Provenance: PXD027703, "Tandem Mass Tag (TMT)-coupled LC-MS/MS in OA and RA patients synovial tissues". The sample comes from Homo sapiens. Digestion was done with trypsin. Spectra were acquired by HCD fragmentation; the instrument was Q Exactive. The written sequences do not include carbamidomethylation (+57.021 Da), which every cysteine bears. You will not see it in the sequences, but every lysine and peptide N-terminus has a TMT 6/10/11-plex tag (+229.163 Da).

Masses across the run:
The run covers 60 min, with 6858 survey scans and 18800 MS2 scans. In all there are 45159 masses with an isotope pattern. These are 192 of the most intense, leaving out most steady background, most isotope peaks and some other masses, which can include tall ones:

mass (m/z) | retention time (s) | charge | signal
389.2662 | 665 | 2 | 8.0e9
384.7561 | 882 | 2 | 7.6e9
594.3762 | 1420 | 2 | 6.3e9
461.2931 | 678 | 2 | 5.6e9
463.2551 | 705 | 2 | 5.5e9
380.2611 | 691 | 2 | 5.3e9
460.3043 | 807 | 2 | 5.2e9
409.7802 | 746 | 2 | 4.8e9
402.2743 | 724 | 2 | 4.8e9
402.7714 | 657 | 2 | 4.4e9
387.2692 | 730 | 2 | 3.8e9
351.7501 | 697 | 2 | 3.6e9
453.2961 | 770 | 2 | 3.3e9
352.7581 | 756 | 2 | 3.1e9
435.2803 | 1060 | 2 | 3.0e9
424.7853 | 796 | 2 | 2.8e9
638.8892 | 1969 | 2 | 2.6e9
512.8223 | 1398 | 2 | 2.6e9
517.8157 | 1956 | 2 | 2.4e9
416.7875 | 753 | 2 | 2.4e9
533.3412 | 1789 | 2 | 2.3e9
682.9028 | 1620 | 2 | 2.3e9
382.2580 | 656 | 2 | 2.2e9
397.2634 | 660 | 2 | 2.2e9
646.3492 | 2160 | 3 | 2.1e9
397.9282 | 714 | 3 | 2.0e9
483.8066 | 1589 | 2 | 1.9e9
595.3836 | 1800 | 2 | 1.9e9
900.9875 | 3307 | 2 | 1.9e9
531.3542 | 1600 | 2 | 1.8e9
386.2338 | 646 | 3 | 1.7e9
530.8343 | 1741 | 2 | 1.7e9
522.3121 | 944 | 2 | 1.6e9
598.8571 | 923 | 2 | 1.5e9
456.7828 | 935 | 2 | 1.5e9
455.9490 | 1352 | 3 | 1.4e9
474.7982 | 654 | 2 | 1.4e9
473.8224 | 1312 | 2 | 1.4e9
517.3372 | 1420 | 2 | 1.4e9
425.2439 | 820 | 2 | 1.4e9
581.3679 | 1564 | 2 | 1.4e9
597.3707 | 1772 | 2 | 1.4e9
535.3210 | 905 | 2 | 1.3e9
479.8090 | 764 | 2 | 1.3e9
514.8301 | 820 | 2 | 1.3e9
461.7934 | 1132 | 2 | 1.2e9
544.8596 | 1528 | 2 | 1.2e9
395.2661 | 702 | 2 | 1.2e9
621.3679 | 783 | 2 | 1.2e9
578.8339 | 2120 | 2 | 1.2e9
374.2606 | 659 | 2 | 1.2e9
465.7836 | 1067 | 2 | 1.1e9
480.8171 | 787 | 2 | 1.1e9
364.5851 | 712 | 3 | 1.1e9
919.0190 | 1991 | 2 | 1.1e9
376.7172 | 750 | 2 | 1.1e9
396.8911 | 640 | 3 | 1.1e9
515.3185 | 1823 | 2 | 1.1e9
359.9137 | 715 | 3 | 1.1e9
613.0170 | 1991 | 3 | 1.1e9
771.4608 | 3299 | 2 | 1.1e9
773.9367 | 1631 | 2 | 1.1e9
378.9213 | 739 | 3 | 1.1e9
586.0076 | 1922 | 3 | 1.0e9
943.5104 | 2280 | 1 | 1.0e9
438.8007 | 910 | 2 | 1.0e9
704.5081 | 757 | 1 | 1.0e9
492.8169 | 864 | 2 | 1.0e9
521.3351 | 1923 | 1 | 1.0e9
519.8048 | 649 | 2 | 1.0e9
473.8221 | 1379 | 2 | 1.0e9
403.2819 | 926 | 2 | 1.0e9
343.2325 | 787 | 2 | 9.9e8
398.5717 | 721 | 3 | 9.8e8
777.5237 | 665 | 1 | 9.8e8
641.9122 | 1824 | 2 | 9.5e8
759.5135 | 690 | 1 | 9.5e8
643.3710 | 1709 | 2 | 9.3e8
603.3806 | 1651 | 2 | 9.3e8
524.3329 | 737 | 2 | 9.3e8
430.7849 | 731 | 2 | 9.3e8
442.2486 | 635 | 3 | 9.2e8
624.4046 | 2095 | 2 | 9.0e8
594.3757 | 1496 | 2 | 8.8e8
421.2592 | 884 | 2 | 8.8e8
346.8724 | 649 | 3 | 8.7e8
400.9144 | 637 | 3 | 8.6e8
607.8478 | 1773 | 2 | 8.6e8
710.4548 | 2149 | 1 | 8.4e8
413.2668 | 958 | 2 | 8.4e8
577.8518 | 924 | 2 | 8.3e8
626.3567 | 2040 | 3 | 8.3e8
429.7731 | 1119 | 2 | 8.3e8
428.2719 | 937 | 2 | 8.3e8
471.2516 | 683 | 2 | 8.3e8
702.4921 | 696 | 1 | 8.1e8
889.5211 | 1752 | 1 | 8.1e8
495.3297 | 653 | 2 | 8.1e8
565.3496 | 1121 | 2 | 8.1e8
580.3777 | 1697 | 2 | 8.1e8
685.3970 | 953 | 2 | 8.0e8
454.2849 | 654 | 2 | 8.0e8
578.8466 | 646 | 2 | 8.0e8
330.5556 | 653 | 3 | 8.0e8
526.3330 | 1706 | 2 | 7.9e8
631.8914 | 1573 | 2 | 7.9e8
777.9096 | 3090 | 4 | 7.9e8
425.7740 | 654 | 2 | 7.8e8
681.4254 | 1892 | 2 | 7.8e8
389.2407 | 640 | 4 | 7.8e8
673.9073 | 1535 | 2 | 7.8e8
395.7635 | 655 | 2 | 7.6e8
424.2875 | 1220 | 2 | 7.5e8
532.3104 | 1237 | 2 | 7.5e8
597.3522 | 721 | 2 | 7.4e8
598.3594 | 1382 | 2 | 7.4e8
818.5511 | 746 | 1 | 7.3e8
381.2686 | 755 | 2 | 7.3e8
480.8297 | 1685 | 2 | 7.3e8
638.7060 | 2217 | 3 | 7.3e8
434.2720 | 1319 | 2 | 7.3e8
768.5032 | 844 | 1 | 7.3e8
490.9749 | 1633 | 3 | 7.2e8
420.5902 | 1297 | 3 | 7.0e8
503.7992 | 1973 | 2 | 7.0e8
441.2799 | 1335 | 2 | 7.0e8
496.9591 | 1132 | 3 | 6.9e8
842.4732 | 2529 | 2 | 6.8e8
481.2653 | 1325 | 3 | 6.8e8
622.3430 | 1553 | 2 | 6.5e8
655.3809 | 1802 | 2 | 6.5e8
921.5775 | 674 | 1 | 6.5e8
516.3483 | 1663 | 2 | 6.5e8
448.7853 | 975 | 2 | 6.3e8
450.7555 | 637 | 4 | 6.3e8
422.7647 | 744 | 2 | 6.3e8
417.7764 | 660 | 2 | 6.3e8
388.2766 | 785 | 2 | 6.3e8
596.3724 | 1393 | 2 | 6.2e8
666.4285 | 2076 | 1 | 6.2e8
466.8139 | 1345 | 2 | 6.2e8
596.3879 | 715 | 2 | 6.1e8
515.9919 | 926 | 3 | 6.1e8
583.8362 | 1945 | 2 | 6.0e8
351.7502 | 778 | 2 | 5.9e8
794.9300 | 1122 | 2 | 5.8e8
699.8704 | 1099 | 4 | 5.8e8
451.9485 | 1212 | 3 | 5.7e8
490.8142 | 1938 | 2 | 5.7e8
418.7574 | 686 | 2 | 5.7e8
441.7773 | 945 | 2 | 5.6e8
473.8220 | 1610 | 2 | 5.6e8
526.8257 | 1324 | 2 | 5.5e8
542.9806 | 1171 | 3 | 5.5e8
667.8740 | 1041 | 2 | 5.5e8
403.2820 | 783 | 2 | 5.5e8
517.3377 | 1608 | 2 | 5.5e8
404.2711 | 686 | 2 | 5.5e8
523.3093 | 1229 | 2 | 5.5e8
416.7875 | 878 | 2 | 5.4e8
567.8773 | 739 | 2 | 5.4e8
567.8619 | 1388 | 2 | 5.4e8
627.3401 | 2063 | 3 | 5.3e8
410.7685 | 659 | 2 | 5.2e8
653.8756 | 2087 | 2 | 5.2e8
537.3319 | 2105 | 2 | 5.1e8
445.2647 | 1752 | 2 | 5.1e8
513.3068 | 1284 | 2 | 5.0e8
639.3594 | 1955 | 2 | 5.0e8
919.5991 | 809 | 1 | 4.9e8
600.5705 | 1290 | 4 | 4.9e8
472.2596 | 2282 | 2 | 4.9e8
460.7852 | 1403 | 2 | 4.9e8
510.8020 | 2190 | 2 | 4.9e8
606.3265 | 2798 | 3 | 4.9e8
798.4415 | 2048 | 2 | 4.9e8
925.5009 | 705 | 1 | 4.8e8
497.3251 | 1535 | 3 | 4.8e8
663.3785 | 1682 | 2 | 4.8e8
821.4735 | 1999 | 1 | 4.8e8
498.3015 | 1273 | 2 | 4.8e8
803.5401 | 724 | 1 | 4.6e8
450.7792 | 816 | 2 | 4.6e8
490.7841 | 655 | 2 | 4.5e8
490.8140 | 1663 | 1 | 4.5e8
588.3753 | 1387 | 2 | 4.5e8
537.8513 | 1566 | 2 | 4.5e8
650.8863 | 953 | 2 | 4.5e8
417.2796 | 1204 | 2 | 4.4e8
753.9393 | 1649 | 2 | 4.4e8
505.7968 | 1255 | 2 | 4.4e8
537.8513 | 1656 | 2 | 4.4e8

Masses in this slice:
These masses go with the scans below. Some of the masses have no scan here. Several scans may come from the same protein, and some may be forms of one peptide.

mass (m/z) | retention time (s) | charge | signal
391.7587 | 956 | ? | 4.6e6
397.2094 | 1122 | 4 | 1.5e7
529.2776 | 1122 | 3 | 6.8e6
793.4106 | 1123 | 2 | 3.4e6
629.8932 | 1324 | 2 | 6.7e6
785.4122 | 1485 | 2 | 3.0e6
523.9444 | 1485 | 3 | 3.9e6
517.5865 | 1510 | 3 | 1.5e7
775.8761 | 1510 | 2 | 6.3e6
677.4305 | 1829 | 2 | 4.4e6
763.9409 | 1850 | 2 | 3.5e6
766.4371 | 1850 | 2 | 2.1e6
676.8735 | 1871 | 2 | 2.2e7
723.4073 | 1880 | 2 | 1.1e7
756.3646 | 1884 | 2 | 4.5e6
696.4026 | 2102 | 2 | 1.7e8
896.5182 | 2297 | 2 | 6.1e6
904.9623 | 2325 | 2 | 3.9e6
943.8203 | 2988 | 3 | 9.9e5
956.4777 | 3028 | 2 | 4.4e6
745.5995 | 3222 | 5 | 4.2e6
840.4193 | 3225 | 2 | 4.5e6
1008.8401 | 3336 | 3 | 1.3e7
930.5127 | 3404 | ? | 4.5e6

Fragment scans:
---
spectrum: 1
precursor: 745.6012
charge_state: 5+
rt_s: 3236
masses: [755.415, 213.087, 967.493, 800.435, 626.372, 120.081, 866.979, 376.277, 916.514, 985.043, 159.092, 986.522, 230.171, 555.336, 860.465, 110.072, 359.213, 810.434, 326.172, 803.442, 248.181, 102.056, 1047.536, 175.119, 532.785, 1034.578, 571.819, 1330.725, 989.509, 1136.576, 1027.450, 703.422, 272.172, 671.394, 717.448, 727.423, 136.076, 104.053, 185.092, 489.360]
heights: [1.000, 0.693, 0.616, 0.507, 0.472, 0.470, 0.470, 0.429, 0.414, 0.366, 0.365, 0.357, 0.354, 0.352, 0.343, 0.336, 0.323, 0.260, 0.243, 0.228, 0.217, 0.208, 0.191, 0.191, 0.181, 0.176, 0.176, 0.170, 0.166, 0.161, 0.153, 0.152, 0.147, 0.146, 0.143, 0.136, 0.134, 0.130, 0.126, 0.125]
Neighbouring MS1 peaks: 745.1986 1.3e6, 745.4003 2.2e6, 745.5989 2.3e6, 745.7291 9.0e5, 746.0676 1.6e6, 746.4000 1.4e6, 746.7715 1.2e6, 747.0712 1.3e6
Peptide: EPVAEPDIMATN(deam)GVVHVITNVLQPPANRPQER at M+2 (confidence 65%); else EPVAEPDIMATNGVVHVITNVLQPPANRPQER at M+3 (confidence 20%)
The extra dalton could be deamidation or an isotope peak.
Protein: Transforming growth factor-beta-induced protein ig-h3 (TGFBI, Q15582)
Identified fragments (best match): 102.06 immonium E, 104.05 immonium M, 110.07 immonium H, 175.12 y1, 185.09 int. PD-CO, 213.09 int. PD, 230.17 whole tag, 326.17 int. PDI, 359.21 b1, 532.79 y9++, 555.34 b3, 626.37 b4, 727.42 a5, 755.42 b5, 810.43 y14++, 866.98 y15++, 916.51 y16++, 967.49 b7, 985.04 y17++, 1034.58 y18++, 1047.54 y9-NH3

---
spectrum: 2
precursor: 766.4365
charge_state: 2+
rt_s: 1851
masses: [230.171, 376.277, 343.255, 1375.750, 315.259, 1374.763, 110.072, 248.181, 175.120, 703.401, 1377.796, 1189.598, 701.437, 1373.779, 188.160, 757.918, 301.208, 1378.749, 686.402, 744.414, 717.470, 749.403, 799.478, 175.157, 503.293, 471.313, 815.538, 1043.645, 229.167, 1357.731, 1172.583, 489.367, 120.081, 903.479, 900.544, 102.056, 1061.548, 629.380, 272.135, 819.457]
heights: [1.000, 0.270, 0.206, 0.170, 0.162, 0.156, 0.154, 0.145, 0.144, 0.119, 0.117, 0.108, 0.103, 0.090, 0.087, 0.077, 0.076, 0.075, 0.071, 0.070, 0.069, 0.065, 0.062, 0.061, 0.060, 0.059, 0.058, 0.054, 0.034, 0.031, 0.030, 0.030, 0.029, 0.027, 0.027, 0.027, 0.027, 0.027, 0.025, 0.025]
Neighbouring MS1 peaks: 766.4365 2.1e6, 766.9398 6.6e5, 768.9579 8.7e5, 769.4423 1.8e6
Peptide: IQSAGLTETLNR (confidence 99%)
Protein: Transforming growth factor-beta-induced protein ig-h3 (TGFBI, Q15582)
Identified fragments: 102.06 immonium E, 175.12 y1, 230.17 whole tag, 272.14 y2-NH3, 315.26 a1, 343.26 b1, 471.31 b2, 503.29 y4, 629.38 b4, 686.40 b5, 757.92 p-NH3++, 799.48 b6, 900.54 b7, 903.48 y8, 1061.55 y10, 1172.58 y11-NH3, 1189.60 y11, 1357.73 b11

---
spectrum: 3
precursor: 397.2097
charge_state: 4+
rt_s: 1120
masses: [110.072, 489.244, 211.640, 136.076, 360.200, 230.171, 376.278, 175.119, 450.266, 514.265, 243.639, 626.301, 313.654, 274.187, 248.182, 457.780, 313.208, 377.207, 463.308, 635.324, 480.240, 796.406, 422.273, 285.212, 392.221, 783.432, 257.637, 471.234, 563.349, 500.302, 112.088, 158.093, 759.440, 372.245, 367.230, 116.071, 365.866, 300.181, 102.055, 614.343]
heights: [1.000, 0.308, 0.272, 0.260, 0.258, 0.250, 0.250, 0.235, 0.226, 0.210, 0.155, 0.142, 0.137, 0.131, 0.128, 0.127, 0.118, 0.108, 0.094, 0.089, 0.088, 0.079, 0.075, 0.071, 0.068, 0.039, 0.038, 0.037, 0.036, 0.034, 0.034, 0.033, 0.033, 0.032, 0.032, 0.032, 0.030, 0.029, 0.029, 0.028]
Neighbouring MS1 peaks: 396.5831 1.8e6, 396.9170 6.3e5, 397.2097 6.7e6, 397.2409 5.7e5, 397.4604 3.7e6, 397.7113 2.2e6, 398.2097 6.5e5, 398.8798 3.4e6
Peptide: M(ox)HLYGLHEGQR (confidence 99%)
Protein: Tenascin-X (TNXB, P22105)
Identified fragments: 102.06 immonium E, 110.07 immonium H, 112.09 immonium R-NH3, 136.08 immonium Y, 158.09 y1-NH3, 175.12 y1, 230.17 whole tag, 257.64 b2++, 313.65 y5++, 360.20 y3, 377.21 b1, 450.27 b2-CH4SO, 471.23 b10+++, 480.24 y8++, 489.24 y4, 514.27 b2, 563.35 b3-CH4SO, 626.30 y5, 783.43 b5-CH4SO, 796.41 y7

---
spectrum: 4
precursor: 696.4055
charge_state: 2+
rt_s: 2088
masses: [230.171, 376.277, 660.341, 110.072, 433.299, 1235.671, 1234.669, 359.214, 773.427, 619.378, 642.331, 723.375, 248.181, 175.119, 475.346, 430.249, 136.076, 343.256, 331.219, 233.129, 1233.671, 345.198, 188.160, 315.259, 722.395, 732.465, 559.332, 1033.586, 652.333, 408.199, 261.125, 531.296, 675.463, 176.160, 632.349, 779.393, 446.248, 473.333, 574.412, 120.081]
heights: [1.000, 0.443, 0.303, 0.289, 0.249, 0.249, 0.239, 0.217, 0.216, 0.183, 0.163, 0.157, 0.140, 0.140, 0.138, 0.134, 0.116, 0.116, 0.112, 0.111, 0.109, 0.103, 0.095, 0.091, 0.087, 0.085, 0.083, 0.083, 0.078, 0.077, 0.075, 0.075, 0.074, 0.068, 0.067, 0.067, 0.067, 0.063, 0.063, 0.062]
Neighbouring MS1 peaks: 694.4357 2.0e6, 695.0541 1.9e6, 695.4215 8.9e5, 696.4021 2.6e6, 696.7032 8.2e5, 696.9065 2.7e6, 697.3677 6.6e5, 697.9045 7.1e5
Peptide: EATELWGK (confidence 99%)
Protein: Retinoid-inducible serine carboxypeptidase (SCPEP1, Q9HB40)
Identified fragments: 230.17 whole tag, 331.22 a1, 359.21 b1, 376.28 y1, 430.25 b2, 433.30 y2, 531.30 b3, 619.38 y3, 632.35 a4, 642.33 b4-H2O, 660.34 b4, 732.47 y4, 773.43 b5, 1033.59 y7

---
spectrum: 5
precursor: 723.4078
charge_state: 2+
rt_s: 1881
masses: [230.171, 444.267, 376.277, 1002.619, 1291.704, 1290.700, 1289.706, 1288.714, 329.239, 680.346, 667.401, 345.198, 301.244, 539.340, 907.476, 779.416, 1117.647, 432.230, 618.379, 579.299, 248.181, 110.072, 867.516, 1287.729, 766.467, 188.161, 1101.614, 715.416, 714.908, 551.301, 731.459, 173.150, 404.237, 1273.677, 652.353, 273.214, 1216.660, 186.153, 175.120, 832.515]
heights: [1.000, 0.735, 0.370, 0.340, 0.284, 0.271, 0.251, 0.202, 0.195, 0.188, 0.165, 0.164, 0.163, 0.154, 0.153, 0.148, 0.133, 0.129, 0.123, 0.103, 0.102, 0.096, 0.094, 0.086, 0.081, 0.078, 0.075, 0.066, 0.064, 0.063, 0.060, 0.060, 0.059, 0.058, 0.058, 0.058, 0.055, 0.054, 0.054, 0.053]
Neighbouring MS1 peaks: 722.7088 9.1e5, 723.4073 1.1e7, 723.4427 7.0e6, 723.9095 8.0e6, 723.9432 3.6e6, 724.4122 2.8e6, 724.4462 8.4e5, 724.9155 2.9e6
Peptide: DSFTVQYK (confidence 99%)
Protein: Tenascin-X (TNXB, P22105)
Identified fragments: 230.17 whole tag, 345.20 b1, 376.28 y1, 404.24 a2, 432.23 b2, 539.34 y2, 579.30 b3, 652.35 a4, 667.40 y3, 680.35 b4, 766.47 y4, 779.42 b5, 867.52 y5, 907.48 b6, 1101.61 y7

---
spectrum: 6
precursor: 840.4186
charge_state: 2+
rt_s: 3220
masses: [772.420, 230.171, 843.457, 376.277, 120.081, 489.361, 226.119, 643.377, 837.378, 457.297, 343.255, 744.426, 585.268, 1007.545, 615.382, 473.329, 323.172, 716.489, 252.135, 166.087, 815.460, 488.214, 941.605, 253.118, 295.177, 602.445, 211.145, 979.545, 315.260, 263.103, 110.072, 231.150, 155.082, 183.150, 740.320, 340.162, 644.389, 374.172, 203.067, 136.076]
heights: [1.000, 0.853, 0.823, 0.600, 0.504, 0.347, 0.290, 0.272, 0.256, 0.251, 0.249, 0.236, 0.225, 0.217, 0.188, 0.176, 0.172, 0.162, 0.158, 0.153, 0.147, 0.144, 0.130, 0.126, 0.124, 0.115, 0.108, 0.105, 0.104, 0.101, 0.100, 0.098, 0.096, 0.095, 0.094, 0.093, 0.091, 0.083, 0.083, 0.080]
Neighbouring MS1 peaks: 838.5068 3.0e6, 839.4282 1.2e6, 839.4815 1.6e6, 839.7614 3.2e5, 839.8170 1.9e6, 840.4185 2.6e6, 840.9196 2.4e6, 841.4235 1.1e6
Peptide: LNWEAPPGAFDSF (confidence 99%)
Protein: Tenascin-X (TNXB, P22105) (or a close relative)
Identified fragments: 120.08 immonium F, 155.08 int. PG, 166.09 y1, 203.07 int. DS, 226.12 int. PGA, 230.17 whole tag, 252.14 int. PPG, 253.12 y2, 263.10 int. FD, 315.26 a1, 323.17 int. APPG, 343.26 b1, 457.30 b2, 488.21 int. PGAFD, 585.27 int. PPGAFD, 615.38 a3, 643.38 b3, 740.32 y7, 744.43 a4, 772.42 b4, 815.46 a5, 837.38 y8, 843.46 b5

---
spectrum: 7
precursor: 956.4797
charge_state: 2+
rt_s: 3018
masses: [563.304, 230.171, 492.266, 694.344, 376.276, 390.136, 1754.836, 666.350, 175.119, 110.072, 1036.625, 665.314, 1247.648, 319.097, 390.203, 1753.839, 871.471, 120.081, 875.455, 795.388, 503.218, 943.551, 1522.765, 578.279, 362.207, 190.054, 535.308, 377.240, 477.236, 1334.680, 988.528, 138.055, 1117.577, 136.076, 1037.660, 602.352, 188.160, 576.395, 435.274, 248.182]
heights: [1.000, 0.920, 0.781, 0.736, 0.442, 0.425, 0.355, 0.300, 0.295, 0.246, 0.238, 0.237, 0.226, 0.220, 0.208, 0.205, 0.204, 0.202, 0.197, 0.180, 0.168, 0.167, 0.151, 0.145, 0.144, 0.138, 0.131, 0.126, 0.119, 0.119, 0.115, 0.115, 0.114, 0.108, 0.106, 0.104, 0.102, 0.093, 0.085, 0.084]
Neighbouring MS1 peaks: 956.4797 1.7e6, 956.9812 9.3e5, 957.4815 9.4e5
Peptide: CSTSPLLEACEFLR (confidence 99%)
Protein: Lactotransferrin (LTF, P02788)
Identified fragments: 120.08 immonium F, 175.12 y1, 230.17 whole tag, 362.21 a1, 390.20 b1, 435.27 y3, 477.24 b2, 578.28 b3, 665.31 b4, 795.39 y6, 875.46 b6, 988.53 b7, 1117.58 b8, 1247.65 y10, 1334.68 y11, 1522.77 y13

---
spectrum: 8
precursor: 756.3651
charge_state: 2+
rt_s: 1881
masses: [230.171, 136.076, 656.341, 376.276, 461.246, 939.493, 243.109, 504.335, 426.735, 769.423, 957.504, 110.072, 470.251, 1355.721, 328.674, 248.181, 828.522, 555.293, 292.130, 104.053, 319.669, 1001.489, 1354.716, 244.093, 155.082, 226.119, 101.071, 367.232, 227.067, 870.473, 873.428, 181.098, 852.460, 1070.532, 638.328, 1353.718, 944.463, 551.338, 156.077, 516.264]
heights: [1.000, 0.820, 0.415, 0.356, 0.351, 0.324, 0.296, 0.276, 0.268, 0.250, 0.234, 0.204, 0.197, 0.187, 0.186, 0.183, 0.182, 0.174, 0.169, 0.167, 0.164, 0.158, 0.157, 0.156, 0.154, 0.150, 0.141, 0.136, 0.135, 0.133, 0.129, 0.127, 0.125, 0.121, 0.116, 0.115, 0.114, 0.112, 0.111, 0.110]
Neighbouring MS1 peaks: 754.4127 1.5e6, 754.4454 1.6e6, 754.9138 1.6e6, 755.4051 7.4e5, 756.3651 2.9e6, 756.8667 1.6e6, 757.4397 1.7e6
Peptide: HGMTLTSMYQN (confidence 99%)
Protein: Transforming growth factor-beta-induced protein ig-h3 (TGFBI, Q15582)
Identified fragments: 101.07 immonium Q, 104.05 immonium M, 110.07 immonium H, 136.08 immonium Y, 230.17 whole tag, 243.11 y2-H2O, 244.09 y2-NH3, 292.13 int. YQ, 367.23 b1, 426.74 b6-H2O++, 470.25 b7-H2O++, 555.29 b3, 638.33 b4-H2O, 656.34 b4, 769.42 b5, 852.46 b6-H2O, 870.47 b6, 939.49 b7-H2O, 957.50 b7, 1070.53 b8-H2O

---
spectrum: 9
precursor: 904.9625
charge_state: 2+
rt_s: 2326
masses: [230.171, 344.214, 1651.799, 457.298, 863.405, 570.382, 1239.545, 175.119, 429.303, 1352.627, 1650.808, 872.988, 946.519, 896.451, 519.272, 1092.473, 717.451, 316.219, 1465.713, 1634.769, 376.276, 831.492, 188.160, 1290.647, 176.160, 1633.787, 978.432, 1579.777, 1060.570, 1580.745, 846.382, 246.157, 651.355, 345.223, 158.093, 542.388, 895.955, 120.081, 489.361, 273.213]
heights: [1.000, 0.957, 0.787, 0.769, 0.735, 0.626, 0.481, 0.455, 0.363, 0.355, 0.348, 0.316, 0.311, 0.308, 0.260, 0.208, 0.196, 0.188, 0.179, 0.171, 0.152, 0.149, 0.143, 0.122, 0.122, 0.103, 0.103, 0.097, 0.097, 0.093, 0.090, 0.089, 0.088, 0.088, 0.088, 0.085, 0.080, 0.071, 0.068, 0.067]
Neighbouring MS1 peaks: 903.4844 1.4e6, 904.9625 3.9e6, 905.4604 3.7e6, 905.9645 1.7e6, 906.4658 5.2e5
Peptide: NLLFNDNTECLAR (confidence 99%)
Protein: Lactotransferrin (LTF, P02788)
Identified fragments: 120.08 immonium F, 158.09 y1-NH3, 175.12 y1, 230.17 whole tag, 246.16 y2, 316.22 a1, 344.21 b1, 429.30 a2, 457.30 b2, 519.27 y4, 542.39 a3, 570.38 b3, 717.45 b4, 831.49 b5, 846.38 y7-NH3, 863.41 y7, 895.96 p-H2O++, 896.45 p-NH3++, 946.52 b6, 978.43 y8, 1060.57 b7, 1092.47 y9, 1239.55 y10, 1290.65 b9, 1352.63 y11, 1465.71 y12

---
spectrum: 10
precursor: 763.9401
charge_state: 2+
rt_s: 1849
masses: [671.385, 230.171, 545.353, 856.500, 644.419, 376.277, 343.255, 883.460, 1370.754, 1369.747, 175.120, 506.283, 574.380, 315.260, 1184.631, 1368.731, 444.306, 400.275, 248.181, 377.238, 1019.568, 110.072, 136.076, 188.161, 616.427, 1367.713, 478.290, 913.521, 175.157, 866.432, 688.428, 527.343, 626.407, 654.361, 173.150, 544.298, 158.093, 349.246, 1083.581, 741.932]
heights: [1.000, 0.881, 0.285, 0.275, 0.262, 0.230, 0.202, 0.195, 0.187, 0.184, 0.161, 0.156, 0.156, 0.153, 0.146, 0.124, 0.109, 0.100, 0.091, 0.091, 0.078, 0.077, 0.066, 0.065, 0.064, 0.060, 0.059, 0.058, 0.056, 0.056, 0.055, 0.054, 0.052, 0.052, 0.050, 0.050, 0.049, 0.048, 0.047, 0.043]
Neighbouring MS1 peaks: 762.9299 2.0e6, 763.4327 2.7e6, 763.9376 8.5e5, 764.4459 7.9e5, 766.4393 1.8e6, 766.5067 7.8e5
Peptide: LTTVPDGPTQLR (confidence 99%)
Protein: Tenascin-X (TNXB, P22105)
Identified fragments: 158.09 y1-NH3, 175.12 y1, 230.17 whole tag, 315.26 a1, 343.26 b1, 444.31 b2, 527.34 b3-H2O, 545.35 b3, 616.43 a4, 626.41 b4-H2O, 644.42 b4, 654.36 y6-NH3, 671.39 y6, 856.50 b6, 866.43 y8-NH3, 883.46 y8, 913.52 b7, 1083.58 y10, 1184.63 y11

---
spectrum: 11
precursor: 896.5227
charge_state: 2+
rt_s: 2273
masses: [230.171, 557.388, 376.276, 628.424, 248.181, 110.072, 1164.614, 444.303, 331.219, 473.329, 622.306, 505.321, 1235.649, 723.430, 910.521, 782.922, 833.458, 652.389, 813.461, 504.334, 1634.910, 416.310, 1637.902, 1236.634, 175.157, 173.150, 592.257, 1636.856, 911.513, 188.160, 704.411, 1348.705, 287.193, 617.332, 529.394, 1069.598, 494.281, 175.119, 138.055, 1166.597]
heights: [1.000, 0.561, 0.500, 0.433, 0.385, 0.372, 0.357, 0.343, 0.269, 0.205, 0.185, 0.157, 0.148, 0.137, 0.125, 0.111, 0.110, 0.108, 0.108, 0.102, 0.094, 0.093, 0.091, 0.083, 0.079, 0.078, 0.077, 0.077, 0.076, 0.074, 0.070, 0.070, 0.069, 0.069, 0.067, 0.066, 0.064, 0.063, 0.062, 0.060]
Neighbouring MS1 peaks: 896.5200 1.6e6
Peptide: TLLAPTNEAFEK (confidence 99%)
Protein: Transforming growth factor-beta-induced protein ig-h3 (TGFBI, Q15582)
Identified fragments: 230.17 whole tag, 331.22 b1, 376.28 y1, 416.31 a2, 444.30 b2, 505.32 y2, 529.39 a3, 557.39 b3, 628.42 b4, 652.39 y3, 723.43 y4, 1164.61 y8, 1235.65 y9

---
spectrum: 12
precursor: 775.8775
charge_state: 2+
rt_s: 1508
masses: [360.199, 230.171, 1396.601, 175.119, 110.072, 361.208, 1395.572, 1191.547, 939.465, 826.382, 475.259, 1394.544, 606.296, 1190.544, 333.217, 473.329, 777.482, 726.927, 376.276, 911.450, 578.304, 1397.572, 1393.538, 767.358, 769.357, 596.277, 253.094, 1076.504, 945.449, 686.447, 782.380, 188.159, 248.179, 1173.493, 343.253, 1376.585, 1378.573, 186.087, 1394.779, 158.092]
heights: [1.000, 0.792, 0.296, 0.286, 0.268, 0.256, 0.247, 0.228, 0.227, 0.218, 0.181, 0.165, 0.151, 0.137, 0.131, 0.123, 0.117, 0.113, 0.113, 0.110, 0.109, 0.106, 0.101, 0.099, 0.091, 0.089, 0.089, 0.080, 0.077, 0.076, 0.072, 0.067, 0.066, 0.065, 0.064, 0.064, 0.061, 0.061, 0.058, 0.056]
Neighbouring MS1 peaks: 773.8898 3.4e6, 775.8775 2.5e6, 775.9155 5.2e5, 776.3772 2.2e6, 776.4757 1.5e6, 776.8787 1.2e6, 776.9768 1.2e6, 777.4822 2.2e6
Peptide: MNMYGLHDGQR (confidence 99%)
Protein: Tenascin-X (TNXB, P22105)
Identified fragments: 110.07 immonium H, 158.09 y1-NH3, 175.12 y1, 186.09 int. GQ, 230.17 whole tag, 253.09 int. HD, 333.22 a1, 360.20 y3, 361.21 b1, 475.26 b2, 578.30 a3, 596.28 b8++, 606.30 b3, 767.36 p-NH3++, 769.36 b4, 782.38 y7, 826.38 b5, 939.47 b6, 945.45 y8, 1076.50 b7, 1173.49 y10-NH3, 1190.54 y10, 1191.55 b8

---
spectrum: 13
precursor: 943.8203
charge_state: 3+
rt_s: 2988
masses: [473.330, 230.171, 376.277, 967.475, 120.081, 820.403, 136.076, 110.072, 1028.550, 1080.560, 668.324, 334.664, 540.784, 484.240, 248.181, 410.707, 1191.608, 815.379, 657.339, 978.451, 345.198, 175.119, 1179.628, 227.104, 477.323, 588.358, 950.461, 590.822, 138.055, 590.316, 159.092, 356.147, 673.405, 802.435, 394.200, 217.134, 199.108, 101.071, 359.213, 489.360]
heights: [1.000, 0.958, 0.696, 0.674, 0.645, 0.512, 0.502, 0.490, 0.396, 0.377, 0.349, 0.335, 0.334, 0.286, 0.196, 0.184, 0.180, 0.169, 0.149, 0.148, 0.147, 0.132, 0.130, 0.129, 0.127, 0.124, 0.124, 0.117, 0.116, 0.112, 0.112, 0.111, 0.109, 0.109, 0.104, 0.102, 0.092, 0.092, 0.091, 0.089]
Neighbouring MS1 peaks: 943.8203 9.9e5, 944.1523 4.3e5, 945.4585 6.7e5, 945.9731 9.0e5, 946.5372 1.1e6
Peptide: DPNTYFIVGTAMVYPEEAEPK (confidence 99%)
Protein: DNA damage-binding protein 1 (DDB1, Q16531)
Identified fragments: 120.08 immonium F, 136.08 immonium Y, 199.11 int. PE-CO, 227.10 int. PE, 230.17 whole tag, 345.20 b1, 356.15 int. PEE, 376.28 y1, 473.33 y2, 657.34 b4, 673.41 y4, 820.40 b5, 967.48 b6, 1028.55 y7, 1080.56 b7, 1179.63 b8, 1191.61 y8

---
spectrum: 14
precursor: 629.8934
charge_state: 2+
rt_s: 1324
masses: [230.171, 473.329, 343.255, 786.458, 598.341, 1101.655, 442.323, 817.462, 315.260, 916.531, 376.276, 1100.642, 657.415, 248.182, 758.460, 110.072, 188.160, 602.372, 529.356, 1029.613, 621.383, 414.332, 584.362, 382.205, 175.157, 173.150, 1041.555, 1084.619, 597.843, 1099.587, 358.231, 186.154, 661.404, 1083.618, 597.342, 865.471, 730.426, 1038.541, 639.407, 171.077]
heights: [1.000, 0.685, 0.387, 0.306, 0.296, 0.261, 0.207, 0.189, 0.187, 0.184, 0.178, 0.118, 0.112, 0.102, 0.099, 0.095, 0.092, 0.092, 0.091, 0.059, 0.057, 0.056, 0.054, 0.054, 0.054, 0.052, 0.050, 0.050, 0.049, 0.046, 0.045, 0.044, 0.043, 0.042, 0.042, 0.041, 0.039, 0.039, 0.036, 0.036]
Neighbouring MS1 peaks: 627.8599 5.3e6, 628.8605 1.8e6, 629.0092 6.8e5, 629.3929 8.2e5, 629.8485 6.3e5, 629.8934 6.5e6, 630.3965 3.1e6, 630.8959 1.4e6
Peptide: LVSQEPK (confidence 99%)
Protein: DNA damage-binding protein 1 (DDB1, Q16531) (or a close relative)
Identified fragments: 230.17 whole tag, 315.26 a1, 343.26 b1, 376.28 y1, 414.33 a2, 442.32 b2, 473.33 y2, 529.36 b3, 584.36 y3-H2O, 602.37 y3, 621.38 p-NH3++, 639.41 b4-H2O, 657.42 b4, 730.43 y4, 758.46 a5, 786.46 b5, 817.46 y5, 916.53 y6

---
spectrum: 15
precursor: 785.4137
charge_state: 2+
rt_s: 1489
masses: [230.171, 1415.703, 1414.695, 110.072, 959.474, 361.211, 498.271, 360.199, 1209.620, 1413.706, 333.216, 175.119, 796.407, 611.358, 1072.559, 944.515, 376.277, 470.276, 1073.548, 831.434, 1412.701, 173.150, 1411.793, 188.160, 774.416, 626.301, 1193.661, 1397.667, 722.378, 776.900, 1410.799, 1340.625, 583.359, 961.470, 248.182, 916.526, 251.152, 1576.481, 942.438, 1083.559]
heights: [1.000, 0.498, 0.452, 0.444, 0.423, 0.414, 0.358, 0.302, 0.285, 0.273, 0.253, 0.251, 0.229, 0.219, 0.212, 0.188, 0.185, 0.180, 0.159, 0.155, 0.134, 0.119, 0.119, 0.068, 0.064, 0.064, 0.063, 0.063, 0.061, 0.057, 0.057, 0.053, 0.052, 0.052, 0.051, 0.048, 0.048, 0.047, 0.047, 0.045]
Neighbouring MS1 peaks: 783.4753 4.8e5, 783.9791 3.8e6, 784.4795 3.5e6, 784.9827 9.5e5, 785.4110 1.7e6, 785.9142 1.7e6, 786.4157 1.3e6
Relative to scan 3, this peptide measures about 16.00 Da lighter. Shared peaks include scan 3's y1, y3, y5 and y7. Moved by the same mass: scan 3's b1 to 361.21, b2 to 498.27.
Peptide: MHLYGLHEGQR (confidence 99%)
Protein: Tenascin-X (TNXB, P22105)
Identified fragments: 110.07 immonium H, 175.12 y1, 230.17 whole tag, 251.15 int. HL, 333.22 a1, 360.20 y3, 361.21 b1, 470.28 a2, 498.27 b2, 583.36 a3, 611.36 b3, 626.30 y5, 774.42 b4, 776.90 p-NH3++, 796.41 y7, 831.43 b5, 916.53 a6, 942.44 y8-NH3, 944.52 b6, 959.47 y8, 1072.56 y9, 1209.62 y10

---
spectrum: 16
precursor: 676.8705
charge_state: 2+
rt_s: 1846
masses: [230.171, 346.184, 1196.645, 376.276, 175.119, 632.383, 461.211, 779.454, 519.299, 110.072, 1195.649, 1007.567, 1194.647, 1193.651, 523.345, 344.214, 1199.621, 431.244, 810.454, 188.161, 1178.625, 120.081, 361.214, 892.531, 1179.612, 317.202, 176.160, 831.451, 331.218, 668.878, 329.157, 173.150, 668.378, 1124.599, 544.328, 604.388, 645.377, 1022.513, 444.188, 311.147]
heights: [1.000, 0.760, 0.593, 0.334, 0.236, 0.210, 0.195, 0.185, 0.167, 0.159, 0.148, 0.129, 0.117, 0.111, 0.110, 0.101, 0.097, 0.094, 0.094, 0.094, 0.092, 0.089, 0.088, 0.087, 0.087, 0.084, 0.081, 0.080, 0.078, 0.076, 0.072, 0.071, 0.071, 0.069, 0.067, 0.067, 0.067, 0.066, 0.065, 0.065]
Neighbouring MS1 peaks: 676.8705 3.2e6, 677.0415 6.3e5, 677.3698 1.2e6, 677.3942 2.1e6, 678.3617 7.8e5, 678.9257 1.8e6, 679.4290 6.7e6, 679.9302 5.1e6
Peptide: TSTIFLN(deam)GNR (confidence 99%)
Protein: Tenascin-X (TNXB, P22105)
Identified fragments: 120.08 immonium F, 175.12 y1, 230.17 whole tag, 329.16 y3-NH3, 331.22 b1, 346.18 y3, 444.19 y4-NH3, 461.21 y4, 519.30 b3, 604.39 a4, 632.38 b4, 779.45 b5, 892.53 b6, 1007.57 b7, 1178.63 b9

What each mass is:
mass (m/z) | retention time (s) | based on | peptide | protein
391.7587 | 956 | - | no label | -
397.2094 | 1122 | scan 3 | M(ox)HLYGLHEGQR | TNXB
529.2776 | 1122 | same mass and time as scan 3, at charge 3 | M(ox)HLYGLHEGQR | TNXB
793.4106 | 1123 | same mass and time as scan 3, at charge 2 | M(ox)HLYGLHEGQR | TNXB
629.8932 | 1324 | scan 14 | LVSQEPK | DDB1 (or a close relative)
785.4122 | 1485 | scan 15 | MHLYGLHEGQR | TNXB
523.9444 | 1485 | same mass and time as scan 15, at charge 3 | MHLYGLHEGQR | TNXB
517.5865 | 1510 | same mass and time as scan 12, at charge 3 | MNMYGLHDGQR | TNXB
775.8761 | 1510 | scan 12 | MNMYGLHDGQR | TNXB
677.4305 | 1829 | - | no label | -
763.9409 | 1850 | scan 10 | LTTVPDGPTQLR | TNXB
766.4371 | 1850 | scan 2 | IQSAGLTETLNR | TGFBI
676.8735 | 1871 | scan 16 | TSTIFLN(deam)GNR | TNXB
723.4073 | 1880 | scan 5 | DSFTVQYK | TNXB
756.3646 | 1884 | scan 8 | HGMTLTSMYQN | TGFBI
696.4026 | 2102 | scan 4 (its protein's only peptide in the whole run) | EATELWGK | SCPEP1 (rests on one peptide)
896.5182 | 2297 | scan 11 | TLLAPTNEAFEK | TGFBI
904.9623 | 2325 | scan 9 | NLLFNDNTECLAR | LTF
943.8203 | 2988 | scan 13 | DPNTYFIVGTAMVYPEEAEPK | DDB1
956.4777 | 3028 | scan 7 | CSTSPLLEACEFLR | LTF
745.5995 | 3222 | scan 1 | EPVAEPDIMATN(deam)GVVHVITNVLQPPANRPQER at M+2 (uncertain) | TGFBI
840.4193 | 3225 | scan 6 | LNWEAPPGAFDSF | TNXB (or a close relative)
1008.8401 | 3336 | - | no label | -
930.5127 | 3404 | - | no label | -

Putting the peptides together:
- Scans 1, 2, 8 and 11: 4 peptides of Transforming growth factor-beta-induced protein ig-h3 (TGFBI, Q15582). These scans cover residues 187-197, 276-287, 522-533 and 611-642 of its 683 residues.
- Scans 3, 5, 6, 10, 12, 15 and 16: 6 peptides of Tenascin-X (TNXB, P22105). These scans cover residues 1400-1407, 1438-1448, 1540-1550, 3673-3685, 3841-3852 and 4043-4052 of its 4244 residues. 1 of the peptides could also come from a close relative.
- Scans 7 and 9: 2 peptides of Lactotransferrin (LTF, P02788). These scans cover residues 659-671 and 696-709 of its 710 residues.
- Scans 13 and 14: 2 peptides of DNA damage-binding protein 1 (DDB1, Q16531). These scans cover residues 478-484 and 824-844 of its 1140 residues. 1 of the peptides could also come from a close relative.